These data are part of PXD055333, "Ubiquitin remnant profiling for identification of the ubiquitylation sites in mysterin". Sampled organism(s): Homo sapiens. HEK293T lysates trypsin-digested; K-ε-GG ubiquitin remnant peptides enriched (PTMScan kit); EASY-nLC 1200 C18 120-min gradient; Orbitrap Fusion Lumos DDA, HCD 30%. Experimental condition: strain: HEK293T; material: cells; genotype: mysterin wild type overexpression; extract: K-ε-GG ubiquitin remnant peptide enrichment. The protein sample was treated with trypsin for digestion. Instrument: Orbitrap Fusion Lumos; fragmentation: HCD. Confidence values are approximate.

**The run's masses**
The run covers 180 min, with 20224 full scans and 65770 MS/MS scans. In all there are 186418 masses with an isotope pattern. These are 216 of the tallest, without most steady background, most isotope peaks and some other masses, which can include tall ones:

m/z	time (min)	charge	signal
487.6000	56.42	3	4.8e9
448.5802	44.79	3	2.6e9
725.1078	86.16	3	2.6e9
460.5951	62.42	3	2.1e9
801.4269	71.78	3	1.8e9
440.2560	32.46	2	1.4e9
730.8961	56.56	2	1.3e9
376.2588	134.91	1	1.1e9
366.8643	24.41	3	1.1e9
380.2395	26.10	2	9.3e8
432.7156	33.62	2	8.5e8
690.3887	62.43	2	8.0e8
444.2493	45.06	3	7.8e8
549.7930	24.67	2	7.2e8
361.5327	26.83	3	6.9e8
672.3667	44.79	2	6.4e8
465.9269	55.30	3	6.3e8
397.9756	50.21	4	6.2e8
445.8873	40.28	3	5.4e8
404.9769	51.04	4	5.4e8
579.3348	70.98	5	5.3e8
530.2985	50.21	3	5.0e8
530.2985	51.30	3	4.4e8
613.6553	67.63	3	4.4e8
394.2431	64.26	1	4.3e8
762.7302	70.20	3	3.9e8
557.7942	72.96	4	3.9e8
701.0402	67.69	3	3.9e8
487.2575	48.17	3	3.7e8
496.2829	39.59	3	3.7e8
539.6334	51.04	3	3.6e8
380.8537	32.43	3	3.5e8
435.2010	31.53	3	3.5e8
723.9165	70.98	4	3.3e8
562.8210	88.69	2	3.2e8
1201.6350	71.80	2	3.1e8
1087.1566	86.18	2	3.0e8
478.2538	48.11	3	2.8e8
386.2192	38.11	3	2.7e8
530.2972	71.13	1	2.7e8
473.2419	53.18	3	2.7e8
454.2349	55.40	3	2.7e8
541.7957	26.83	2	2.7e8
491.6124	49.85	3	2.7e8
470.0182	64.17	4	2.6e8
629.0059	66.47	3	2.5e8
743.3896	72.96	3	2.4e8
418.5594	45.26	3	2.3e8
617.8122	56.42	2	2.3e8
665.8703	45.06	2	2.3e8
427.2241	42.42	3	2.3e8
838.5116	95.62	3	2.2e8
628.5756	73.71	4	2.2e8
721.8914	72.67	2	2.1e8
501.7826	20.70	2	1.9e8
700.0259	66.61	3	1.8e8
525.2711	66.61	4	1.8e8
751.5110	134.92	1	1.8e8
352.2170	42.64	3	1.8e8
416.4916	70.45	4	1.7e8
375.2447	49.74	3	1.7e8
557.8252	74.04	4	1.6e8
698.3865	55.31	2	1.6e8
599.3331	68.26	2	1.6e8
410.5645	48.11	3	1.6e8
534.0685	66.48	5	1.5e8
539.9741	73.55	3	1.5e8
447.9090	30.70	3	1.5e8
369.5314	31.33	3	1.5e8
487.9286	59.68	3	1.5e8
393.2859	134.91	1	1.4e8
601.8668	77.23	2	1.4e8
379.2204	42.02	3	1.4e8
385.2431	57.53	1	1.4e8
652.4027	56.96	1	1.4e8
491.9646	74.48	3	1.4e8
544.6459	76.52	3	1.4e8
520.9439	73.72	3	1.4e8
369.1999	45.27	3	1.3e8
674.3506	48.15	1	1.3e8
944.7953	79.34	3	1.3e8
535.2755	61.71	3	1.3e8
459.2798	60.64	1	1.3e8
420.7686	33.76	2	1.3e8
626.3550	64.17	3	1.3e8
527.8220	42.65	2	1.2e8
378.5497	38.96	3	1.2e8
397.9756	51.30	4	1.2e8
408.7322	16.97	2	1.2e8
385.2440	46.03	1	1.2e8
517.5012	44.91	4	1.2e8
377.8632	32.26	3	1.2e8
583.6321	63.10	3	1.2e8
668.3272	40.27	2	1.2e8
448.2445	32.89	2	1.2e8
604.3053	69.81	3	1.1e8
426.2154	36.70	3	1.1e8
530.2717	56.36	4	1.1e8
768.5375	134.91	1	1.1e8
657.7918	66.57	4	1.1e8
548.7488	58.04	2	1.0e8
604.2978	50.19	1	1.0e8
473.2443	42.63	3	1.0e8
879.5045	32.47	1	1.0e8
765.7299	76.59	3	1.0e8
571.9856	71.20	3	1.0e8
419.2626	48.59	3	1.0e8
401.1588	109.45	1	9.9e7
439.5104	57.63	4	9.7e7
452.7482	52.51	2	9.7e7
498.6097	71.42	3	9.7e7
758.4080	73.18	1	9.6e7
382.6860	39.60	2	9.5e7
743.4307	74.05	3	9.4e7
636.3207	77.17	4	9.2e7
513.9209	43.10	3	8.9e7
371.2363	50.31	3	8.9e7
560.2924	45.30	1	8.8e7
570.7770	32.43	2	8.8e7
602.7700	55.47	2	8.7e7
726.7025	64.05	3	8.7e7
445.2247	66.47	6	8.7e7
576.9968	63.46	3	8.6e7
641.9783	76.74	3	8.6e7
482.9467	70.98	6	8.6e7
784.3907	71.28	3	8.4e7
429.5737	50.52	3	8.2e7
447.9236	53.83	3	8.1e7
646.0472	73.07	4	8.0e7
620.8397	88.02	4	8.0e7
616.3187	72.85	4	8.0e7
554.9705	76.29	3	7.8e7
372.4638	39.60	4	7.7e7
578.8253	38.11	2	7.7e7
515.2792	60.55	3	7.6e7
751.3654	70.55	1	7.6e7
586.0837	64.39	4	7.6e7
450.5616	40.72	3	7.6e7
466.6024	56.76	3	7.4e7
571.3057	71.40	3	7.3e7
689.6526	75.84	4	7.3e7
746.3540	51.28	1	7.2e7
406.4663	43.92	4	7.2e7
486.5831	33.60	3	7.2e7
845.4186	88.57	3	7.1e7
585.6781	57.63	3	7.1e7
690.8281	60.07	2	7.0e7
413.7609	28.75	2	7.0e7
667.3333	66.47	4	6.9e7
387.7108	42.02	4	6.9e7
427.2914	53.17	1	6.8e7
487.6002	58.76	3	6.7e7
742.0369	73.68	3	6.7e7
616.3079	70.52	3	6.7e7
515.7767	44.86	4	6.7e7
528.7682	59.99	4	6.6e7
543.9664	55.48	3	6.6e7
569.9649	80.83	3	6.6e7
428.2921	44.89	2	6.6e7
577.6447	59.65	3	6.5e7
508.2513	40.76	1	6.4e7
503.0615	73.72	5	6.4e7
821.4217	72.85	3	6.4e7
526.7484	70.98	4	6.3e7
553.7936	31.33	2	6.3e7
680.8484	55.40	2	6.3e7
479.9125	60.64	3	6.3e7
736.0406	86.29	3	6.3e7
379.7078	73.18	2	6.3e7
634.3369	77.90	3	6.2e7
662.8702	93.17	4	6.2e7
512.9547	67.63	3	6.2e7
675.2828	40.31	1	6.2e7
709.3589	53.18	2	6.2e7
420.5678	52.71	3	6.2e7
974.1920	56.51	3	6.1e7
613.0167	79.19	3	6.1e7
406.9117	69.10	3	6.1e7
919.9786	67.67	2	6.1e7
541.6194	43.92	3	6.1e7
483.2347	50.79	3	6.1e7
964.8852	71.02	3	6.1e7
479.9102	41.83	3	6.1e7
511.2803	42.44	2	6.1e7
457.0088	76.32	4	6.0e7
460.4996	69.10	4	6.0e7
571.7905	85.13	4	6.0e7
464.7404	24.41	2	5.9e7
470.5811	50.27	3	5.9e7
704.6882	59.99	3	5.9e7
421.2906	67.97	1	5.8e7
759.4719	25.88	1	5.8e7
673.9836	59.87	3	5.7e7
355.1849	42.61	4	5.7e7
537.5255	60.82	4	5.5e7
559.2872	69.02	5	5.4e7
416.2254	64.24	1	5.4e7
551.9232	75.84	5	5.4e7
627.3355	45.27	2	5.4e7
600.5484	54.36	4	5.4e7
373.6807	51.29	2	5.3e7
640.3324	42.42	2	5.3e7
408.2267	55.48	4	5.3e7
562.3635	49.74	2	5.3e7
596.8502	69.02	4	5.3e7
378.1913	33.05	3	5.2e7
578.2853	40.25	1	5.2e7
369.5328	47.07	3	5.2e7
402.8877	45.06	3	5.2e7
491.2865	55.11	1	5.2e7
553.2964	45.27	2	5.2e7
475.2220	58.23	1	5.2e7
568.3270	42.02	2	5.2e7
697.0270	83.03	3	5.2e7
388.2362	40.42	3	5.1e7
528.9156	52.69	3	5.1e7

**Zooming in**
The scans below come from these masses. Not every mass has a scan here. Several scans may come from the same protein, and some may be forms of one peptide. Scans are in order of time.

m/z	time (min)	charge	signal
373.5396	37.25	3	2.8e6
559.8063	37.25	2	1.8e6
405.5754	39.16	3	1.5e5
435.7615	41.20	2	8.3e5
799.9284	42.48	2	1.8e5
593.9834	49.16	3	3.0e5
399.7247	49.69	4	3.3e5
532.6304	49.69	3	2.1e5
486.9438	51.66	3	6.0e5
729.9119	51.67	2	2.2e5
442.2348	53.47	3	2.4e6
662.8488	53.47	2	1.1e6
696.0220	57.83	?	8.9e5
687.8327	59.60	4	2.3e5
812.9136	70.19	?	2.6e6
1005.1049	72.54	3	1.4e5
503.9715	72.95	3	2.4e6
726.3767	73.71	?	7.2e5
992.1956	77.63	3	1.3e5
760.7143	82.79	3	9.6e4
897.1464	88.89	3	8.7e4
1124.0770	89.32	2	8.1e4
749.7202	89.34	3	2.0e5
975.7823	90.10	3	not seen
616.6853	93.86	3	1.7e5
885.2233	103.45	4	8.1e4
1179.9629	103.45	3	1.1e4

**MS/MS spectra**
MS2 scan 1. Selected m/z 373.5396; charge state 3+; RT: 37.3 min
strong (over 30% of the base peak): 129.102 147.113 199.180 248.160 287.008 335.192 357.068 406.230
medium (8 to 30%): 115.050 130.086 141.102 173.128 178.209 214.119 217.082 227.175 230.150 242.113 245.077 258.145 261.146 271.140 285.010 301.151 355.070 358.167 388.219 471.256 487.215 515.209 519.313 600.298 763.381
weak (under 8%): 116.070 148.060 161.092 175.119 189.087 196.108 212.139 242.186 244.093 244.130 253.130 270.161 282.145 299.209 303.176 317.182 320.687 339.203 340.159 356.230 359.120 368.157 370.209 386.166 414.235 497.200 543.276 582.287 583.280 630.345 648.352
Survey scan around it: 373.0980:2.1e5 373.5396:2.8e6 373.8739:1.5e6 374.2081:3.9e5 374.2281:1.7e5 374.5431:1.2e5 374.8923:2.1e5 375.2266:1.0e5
Best candidate: LK(gg)DELASTK
Chance of being right: 0.99
Protein: B-cell receptor-associated protein 31 (BCAP31, P51572)
Fragment assignments: 147.113 y1+, 248.160 y2+, 335.192 y3+, 406.230 y4+, 519.313 y5+, 648.352 y6+, 763.381 y7+, 356.230 b2+, 471.256 b3+, 600.298 b4+, 129.102 y1-H2O+, 130.086 y1-NH3+, 230.150 y2-H2O+, 116.070 y2-NH3++, 317.182 y3-H2O+, 388.219 y4-H2O+, 630.345 y6-H2O+, 339.203 b2-NH3+, 582.287 b4-H2O+, 161.092 ST-CO internal, 189.087 ST internal, 217.082 DE-CO internal, 245.077 DE internal, 487.215 K(gg)DE internal

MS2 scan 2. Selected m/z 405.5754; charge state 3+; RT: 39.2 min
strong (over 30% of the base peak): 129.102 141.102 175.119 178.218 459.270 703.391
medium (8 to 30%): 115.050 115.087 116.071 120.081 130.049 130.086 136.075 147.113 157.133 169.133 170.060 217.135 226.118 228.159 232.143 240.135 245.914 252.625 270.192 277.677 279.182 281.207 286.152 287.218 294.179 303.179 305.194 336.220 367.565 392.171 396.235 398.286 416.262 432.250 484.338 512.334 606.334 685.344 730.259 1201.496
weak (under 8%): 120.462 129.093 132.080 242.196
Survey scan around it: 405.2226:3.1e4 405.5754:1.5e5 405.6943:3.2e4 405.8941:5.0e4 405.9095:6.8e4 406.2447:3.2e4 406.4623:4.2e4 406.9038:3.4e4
Best candidate: RLK(gg)PFGVQR
Chance of being right: 0.99
Protein: Glyoxylate reductase/hydroxypyruvate reductase (GRHPR, Q9UBQ7)
Fragment assignments: 175.119 y1+, 303.179 y2+, 459.270 y4+, 606.334 y5+, 703.391 y6+, 270.192 b2+, 512.334 b3+, 305.194 b4++, 286.152 y2-NH3+, 242.196 a2+, 484.338 a3+, 120.081 immonium F

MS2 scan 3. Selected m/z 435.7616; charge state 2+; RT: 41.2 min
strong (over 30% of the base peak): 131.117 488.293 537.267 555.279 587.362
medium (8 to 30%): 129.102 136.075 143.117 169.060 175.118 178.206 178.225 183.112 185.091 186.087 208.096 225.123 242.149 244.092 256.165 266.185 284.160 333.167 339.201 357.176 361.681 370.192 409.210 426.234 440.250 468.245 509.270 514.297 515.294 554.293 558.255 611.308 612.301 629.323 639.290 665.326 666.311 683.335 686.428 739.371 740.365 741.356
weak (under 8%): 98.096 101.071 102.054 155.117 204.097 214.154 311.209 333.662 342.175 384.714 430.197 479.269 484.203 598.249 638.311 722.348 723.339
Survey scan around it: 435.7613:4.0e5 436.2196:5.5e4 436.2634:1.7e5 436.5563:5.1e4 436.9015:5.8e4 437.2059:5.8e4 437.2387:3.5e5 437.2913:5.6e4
Best candidate: (ac)-AAVVAK(gg)R
Chance of being right: 0.98
Protein: ER membrane protein complex subunit 6 (EMC6, Q9BV81)
Fragment assignments: 175.118 y1+, 488.293 y3+, 587.362 y4+, 686.428 y5+, 185.091 b2+, 284.160 b3+, 256.165 a3+

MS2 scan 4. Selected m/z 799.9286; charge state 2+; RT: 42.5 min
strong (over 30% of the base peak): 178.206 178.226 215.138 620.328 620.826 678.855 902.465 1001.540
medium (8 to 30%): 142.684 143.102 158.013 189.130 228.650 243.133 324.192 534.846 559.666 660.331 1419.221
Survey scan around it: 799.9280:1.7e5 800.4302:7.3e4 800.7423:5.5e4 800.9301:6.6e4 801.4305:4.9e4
Best candidate: EIVQQVK(gg)QQEQK
Chance of being right: 0.90
Protein: Insulin-like growth factor 2 mRNA-binding protein 2 (IGF2BP2, Q9Y6M1)
Fragment assignments: 660.331 y5+, 902.465 y6+, 1001.540 y7+, 678.855 y10++, 243.133 b2+, 620.328 y9-H2O++, 324.192 b3-H2O+, 215.138 a2+, 620.826 y9-H2O++ M+1

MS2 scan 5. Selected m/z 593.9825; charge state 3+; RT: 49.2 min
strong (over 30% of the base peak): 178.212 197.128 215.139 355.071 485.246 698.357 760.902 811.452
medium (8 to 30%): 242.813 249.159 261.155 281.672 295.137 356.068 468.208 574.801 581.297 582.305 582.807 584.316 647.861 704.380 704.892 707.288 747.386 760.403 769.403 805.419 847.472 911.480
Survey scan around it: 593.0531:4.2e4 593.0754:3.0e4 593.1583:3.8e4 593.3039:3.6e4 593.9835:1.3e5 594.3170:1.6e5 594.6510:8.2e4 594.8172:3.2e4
Best candidate: ELENLQK(gg)LNVSHNK
Chance of being right: 0.99
Protein: Leucine-rich repeat-containing protein 40 (LRRC40, Q9H9A6)
Fragment assignments: 261.155 y2+, 485.246 y4+, 584.316 y5+, 698.357 y6+, 811.452 y7+, 647.861 y10++, 704.892 y11++, 769.403 y12++, 760.403 b12++, 582.807 y9-NH3++, 760.902 y12-NH3++, 468.208 b4-H2O+, 581.297 b5-H2O+, 215.139 a2+

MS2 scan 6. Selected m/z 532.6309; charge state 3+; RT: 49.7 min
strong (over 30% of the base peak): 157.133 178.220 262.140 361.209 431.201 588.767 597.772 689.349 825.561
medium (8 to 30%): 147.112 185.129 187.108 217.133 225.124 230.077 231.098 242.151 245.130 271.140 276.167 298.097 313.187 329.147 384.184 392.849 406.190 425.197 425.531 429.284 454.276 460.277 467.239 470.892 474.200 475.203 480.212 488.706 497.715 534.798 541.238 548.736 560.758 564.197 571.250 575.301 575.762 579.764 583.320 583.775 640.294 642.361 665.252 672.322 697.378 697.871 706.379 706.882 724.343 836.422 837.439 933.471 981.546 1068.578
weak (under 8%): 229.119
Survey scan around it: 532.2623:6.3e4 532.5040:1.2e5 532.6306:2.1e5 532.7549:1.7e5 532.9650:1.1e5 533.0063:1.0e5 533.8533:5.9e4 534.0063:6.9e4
Best candidate: AIETLSGK(gg)VELHGK
Chance of being right: 0.90
Protein: Insulin-like growth factor 2 mRNA-binding protein 2 (IGF2BP2, Q9Y6M1)
Fragment assignments: 147.112 y1+, 454.276 y4+, 583.320 y5+, 981.546 y8+, 1068.578 y9+, 706.379 y12++, 185.129 b2+, 187.108 y2-NH3+, 697.378 y12-H2O++, 697.871 y12-NH3++, 157.133 a2+, 706.882 y12++ M+1

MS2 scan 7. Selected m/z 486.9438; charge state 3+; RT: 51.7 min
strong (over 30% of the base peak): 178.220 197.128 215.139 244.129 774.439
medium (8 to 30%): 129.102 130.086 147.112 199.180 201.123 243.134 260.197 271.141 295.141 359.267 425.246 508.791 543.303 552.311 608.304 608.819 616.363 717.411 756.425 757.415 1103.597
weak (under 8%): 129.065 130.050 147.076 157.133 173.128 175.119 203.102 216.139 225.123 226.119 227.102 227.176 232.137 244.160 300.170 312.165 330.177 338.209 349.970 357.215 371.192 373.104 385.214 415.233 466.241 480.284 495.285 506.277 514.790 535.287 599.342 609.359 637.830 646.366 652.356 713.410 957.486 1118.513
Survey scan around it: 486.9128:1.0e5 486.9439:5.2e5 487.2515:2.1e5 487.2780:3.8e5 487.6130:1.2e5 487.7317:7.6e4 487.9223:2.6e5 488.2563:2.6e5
Best candidate: EIISK(gg)GTQEVLK
Chance of being right: 0.99
Protein: Leucine-rich repeat-containing protein 40 (LRRC40, Q9H9A6)
Fragment assignments: 147.112 y1+, 260.197 y2+, 359.267 y3+, 616.363 y5+, 717.411 y6+, 774.439 y7+, 508.791 y8++, 1103.597 y9+, 552.311 y9++, 243.134 b2+, 129.102 y1-H2O+, 130.086 y1-NH3+, 599.342 y5-NH3+, 300.170 y5-NH3++, 756.425 y7-H2O+, 757.415 y7-NH3+, 543.303 y9-H2O++, 225.123 b2-H2O+, 338.209 b3-H2O+, 425.246 b4-H2O+, 215.139 a2+, 173.128 IS-CO internal, 199.180 II-CO internal, 201.123 IS internal, 227.176 II internal, 312.165 SK(gg)-H2O internal, 330.177 SK(gg) internal

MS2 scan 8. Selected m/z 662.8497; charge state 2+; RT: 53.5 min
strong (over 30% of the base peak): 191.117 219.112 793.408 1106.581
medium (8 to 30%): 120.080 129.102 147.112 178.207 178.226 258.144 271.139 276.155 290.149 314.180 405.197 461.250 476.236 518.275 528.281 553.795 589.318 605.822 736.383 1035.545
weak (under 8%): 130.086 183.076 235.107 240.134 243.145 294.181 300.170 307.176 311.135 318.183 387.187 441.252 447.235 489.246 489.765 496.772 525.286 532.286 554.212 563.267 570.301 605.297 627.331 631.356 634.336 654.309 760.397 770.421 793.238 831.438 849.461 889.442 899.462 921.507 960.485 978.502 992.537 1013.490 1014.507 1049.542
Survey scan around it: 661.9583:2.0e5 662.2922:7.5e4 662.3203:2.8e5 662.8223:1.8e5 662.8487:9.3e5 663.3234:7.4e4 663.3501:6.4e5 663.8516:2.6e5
Best candidate: AFAK(gg)GFLAEEK
Chance of being right: 0.99
Protein: Retinol dehydrogenase 11 (RDH11, Q8TC12)
Fragment assignments: 147.112 y1+, 276.155 y2+, 405.197 y3+, 476.236 y4+, 793.408 y7+, 1035.545 y8+, 518.275 y8++, 1106.581 y9+, 553.795 y9++, 627.331 y10++, 219.112 b2+, 290.149 b3+, 532.286 b4+, 736.383 b6+, 849.461 b7+, 1049.542 b9+, 129.102 y1-H2O+, 130.086 y1-NH3+, 258.144 y2-H2O+, 387.187 y3-H2O+, 191.117 a2+, 314.180 AK(gg) internal, 318.183 GFL internal, 447.235 K(gg)GF internal, 461.250 FAK(gg) internal, 120.080 immonium F

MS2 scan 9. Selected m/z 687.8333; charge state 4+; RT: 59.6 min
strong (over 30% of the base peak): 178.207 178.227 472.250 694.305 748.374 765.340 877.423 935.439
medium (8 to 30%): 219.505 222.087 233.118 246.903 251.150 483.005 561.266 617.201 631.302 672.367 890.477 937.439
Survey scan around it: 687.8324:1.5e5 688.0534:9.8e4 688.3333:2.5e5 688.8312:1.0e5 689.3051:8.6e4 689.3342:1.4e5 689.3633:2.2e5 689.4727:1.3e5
Best candidate: IHFHNLQGEK(gg)FYNAGLAYC(cam)HSK
Chance of being right: 0.60
Protein: Retinol dehydrogenase 11 (RDH11, Q8TC12), if the peptide is right
Fragment assignments: 694.305 y5+, 765.340 y6+, 935.439 y8+, 251.150 b2+, 890.477 b7+, 631.302 b5-H2O+

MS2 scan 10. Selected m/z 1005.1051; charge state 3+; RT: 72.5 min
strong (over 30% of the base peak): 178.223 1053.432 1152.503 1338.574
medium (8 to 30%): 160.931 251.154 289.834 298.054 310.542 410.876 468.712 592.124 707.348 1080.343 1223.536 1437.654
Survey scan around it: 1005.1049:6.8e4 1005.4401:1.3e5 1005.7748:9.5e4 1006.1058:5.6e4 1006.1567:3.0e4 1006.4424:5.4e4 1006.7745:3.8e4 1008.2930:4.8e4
Best candidate: AVIK(gg)NADMSEDMQQDAVDC(cam)ATQAMEK
Chance of being right: 0.60
Protein: Dynein light chain 2, cytoplasmic (DYNLL2, Q96FJ2), if the peptide is right
Fragment assignments: 707.348 y6+, 1053.432 y9+, 1152.503 y10+, 1223.536 y11+, 1338.574 y12+

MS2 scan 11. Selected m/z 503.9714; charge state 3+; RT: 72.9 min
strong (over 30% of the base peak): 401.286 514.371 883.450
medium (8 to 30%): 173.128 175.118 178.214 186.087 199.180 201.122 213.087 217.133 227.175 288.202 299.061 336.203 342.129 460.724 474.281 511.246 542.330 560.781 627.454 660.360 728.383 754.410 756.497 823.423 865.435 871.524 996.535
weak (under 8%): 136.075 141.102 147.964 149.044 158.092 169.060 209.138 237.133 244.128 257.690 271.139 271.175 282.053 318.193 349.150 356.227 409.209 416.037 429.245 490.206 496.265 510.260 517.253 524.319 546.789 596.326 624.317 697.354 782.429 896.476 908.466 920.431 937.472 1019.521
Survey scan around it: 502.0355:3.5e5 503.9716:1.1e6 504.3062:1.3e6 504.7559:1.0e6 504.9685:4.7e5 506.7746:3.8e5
Best candidate: LK(gg)SVPDEIILLR
Chance of being right: 0.99
Protein: Leucine-rich repeat-containing protein 40 (LRRC40, Q9H9A6)
Fragment assignments: 175.118 y1+, 288.202 y2+, 401.286 y3+, 514.371 y4+, 257.690 y4++, 627.454 y5+, 756.497 y6+, 871.524 y7+, 356.227 b2+, 542.330 b4+, 754.410 b6+, 883.450 b7+, 996.535 b8+, 158.092 y1-NH3+, 271.175 y2-NH3+, 524.319 b4-H2O+, 865.435 b7-H2O+, 199.180 II-CO internal, 213.087 PD internal, 227.175 II internal, 342.129 PDE internal, 429.245 K(gg)SV internal

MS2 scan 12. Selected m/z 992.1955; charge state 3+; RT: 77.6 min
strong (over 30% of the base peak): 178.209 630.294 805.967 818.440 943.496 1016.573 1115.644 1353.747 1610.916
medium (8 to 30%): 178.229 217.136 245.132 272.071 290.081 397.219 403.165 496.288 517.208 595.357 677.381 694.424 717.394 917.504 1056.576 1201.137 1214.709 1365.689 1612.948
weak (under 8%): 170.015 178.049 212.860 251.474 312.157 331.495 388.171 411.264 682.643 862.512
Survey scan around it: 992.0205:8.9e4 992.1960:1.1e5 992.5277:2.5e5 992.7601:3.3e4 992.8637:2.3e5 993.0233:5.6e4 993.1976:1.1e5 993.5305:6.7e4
Best candidate: MLSSGVC(cam)TSTVQLPGK(gg)VVVVTGANTGIGK
Chance of being right: 0.90
Protein: Retinol dehydrogenase 11 (RDH11, Q8TC12)
Fragment assignments: 717.394 y8+, 818.440 y9+, 917.504 y10+, 1016.573 y11+, 1115.644 y12+, 1214.709 y13+, 1610.916 y16+, 805.967 y16++, 862.512 y17++, 245.132 b2+, 217.136 a2+, 397.219 PGK(gg) internal, 496.288 PGK(gg)V internal, 595.357 PGK(gg)VV internal, 694.424 PGK(gg)VVV internal

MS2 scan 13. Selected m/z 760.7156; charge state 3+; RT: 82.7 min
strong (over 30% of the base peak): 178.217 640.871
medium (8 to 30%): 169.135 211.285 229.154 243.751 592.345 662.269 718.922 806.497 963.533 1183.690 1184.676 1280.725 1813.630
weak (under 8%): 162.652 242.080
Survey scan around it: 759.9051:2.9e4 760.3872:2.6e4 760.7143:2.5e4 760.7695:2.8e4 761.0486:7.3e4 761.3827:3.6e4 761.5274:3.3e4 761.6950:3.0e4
Best candidate: DSGYYWEVPPSEVQLLK(gg)R
Chance of being right: 0.60
Protein: Serine/threonine-protein kinase A-Raf (ARAF, P10398), if the peptide is right
Fragment assignments: 1183.690 y9+, 592.345 y9++, 1280.725 y10+, 640.871 y10++, 242.080 b3-H2O+

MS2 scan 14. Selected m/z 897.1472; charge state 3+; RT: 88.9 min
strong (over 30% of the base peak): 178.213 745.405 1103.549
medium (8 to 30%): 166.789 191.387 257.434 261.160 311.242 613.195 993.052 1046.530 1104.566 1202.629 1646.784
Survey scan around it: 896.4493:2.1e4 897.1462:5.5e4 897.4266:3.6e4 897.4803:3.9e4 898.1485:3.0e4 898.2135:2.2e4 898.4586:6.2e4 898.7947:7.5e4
Best candidate: IFTLETILISNNQVGSVDPQK(gg)MK
Chance of being right: 0.60
Protein: Leucine-rich repeat-containing protein 40 (LRRC40, Q9H9A6), if the peptide is right
Fragment assignments: 745.405 y5+, 1046.530 y8+, 1103.549 y9+, 1202.629 y10+, 261.160 b2+

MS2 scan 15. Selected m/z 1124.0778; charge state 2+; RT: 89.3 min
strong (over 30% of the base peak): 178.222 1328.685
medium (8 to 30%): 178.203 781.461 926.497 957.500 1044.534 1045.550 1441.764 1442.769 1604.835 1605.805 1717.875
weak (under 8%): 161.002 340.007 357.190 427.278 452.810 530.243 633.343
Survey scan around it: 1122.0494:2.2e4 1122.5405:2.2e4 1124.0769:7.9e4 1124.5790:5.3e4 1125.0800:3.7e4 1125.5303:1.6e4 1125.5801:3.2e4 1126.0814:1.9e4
Best candidate: (ac)-MNK(gg)LYIGNLSPAVTADDLR
Chance of being right: 0.90
Protein: Insulin-like growth factor 2 mRNA-binding protein 2 (IGF2BP2, Q9Y6M1)
Fragment assignments: 957.500 y9+, 1044.534 y10+, 1328.685 y13+, 1441.764 y14+, 1604.835 y15+, 530.243 b3+, 1442.769 y14+ M+1

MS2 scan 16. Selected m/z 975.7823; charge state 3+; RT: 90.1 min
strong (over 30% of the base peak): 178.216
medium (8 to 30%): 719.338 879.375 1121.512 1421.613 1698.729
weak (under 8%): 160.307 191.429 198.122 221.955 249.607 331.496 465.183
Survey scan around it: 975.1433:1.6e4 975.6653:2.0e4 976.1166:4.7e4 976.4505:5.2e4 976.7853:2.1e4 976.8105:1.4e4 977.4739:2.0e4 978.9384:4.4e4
Best candidate: FGIGDGNLQYYLYNWK(gg)C(cam)PSMGAEK
Chance of being right: 0.60
Protein: Glycylpeptide N-tetradecanoyltransferase 1 (NMT1, P30419), if the peptide is right
Fragment assignments: 719.338 y7+, 879.375 y8+, 1121.512 y9+, 1421.613 y11+

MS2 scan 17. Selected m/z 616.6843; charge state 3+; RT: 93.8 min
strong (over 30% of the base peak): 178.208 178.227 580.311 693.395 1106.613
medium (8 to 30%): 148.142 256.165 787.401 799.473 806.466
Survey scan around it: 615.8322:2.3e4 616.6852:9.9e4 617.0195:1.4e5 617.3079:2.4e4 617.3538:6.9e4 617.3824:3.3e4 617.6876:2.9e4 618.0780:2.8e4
Best candidate: AAILMK(gg)GTAAILEYLR
Chance of being right: 0.90
Protein: Leucine-rich repeat-containing protein 40 (LRRC40, Q9H9A6)
Fragment assignments: 580.311 y4+, 693.395 y5+, 806.466 y6+, 1106.613 y10+, 256.165 b3+

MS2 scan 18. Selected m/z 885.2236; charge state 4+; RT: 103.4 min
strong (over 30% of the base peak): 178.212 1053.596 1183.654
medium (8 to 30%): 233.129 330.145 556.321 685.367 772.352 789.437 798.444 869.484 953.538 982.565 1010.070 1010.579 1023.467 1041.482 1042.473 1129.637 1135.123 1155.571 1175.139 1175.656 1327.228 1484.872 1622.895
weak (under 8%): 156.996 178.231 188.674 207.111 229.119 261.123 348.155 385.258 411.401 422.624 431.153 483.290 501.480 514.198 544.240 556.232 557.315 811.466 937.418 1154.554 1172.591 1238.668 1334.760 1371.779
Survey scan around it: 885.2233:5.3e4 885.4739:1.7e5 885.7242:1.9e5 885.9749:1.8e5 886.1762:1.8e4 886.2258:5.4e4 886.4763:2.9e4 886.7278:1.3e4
Best candidate: LDLSNNDISSLPYSLGNLHLK(gg)FLALEGNPLR
Chance of being right: 0.99
Protein: Leucine-rich repeat-containing protein 40 (LRRC40, Q9H9A6)
Fragment assignments: 385.258 y3+, 556.321 y5+, 685.367 y6+, 798.444 y7+, 869.484 y8+, 982.565 y9+, 1129.637 y10+, 1371.779 y11+, 1484.872 y12+, 811.466 y13++, 953.538 y16++, 1010.070 y17++, 1053.596 y18++, 1135.123 y19++, 1183.654 y20++, 789.437 y20+++, 1327.228 y23++, 229.119 b2+, 772.352 b7+, 1172.591 b11+, 1175.139 y20-NH3++, 1041.482 b10-H2O+, 1042.473 b10-NH3+, 1154.554 b11-H2O+, 1155.571 b11-NH3+, 233.129 PY-CO internal, 261.123 PY internal, 330.145 PYS-H2O internal, 348.155 PYS internal, 431.153 SNND internal, 1010.579 y17++ M+1

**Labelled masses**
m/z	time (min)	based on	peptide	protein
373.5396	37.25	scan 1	LK(gg)DELASTK	BCAP31
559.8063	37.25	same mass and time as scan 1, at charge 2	LK(gg)DELASTK	BCAP31
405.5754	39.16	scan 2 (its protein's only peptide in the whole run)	RLK(gg)PFGVQR	GRHPR (rests on one peptide)
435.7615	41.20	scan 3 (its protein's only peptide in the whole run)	(ac)-AAVVAK(gg)R	EMC6 (rests on one peptide)
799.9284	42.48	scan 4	EIVQQVK(gg)QQEQK	IGF2BP2
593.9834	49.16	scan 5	ELENLQK(gg)LNVSHNK	LRRC40
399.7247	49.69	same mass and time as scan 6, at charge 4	AIETLSGK(gg)VELHGK	IGF2BP2
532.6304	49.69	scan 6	AIETLSGK(gg)VELHGK	IGF2BP2
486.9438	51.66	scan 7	EIISK(gg)GTQEVLK	LRRC40
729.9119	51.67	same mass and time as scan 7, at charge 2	EIISK(gg)GTQEVLK	LRRC40
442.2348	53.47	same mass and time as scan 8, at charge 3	AFAK(gg)GFLAEEK	RDH11
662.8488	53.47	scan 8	AFAK(gg)GFLAEEK	RDH11
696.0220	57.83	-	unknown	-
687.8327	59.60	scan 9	IHFHNLQGEK(gg)FYNAGLAYC(cam)HSK (uncertain)	RDH11, if the peptide is right
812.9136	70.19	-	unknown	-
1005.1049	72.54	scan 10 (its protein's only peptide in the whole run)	AVIK(gg)NADMSEDMQQDAVDC(cam)ATQAMEK (uncertain)	DYNLL2, if the peptide is right (rests on one peptide)
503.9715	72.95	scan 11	LK(gg)SVPDEIILLR	LRRC40
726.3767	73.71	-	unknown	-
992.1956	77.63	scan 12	MLSSGVC(cam)TSTVQLPGK(gg)VVVVTGANTGIGK	RDH11
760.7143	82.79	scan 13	DSGYYWEVPPSEVQLLK(gg)R (uncertain)	ARAF, if the peptide is right
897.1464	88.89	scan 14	IFTLETILISNNQVGSVDPQK(gg)MK (uncertain)	LRRC40, if the peptide is right
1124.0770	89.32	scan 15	(ac)-MNK(gg)LYIGNLSPAVTADDLR	IGF2BP2
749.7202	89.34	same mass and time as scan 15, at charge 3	(ac)-MNK(gg)LYIGNLSPAVTADDLR	IGF2BP2
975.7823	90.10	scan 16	FGIGDGNLQYYLYNWK(gg)C(cam)PSMGAEK (uncertain)	NMT1, if the peptide is right
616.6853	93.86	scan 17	AAILMK(gg)GTAAILEYLR	LRRC40
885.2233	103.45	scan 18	LDLSNNDISSLPYSLGNLHLK(gg)FLALEGNPLR	LRRC40
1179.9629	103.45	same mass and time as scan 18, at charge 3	LDLSNNDISSLPYSLGNLHLK(gg)FLALEGNPLR	LRRC40

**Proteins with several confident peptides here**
- Scans 4, 6 and 15: 3 peptides of Insulin-like growth factor 2 mRNA-binding protein 2 (IGF2BP2, Q9Y6M1). These scans cover residues 2-20, 54-67 and 577-588 of its 599 residues.
- Scans 5, 7, 11, 17 and 18: 5 peptides of Leucine-rich repeat-containing protein 40 (LRRC40, Q9H9A6). These scans cover residues 126-139, 301-312, 317-347, 352-363 and 582-597 of its 602 residues. Scan 14 may belong here too.
- Scans 8 and 12: 2 peptides of Retinol dehydrogenase 11 (RDH11, Q8TC12). These scans cover residues 27-55 and 109-119 of its 318 residues. Scan 9 may belong here too.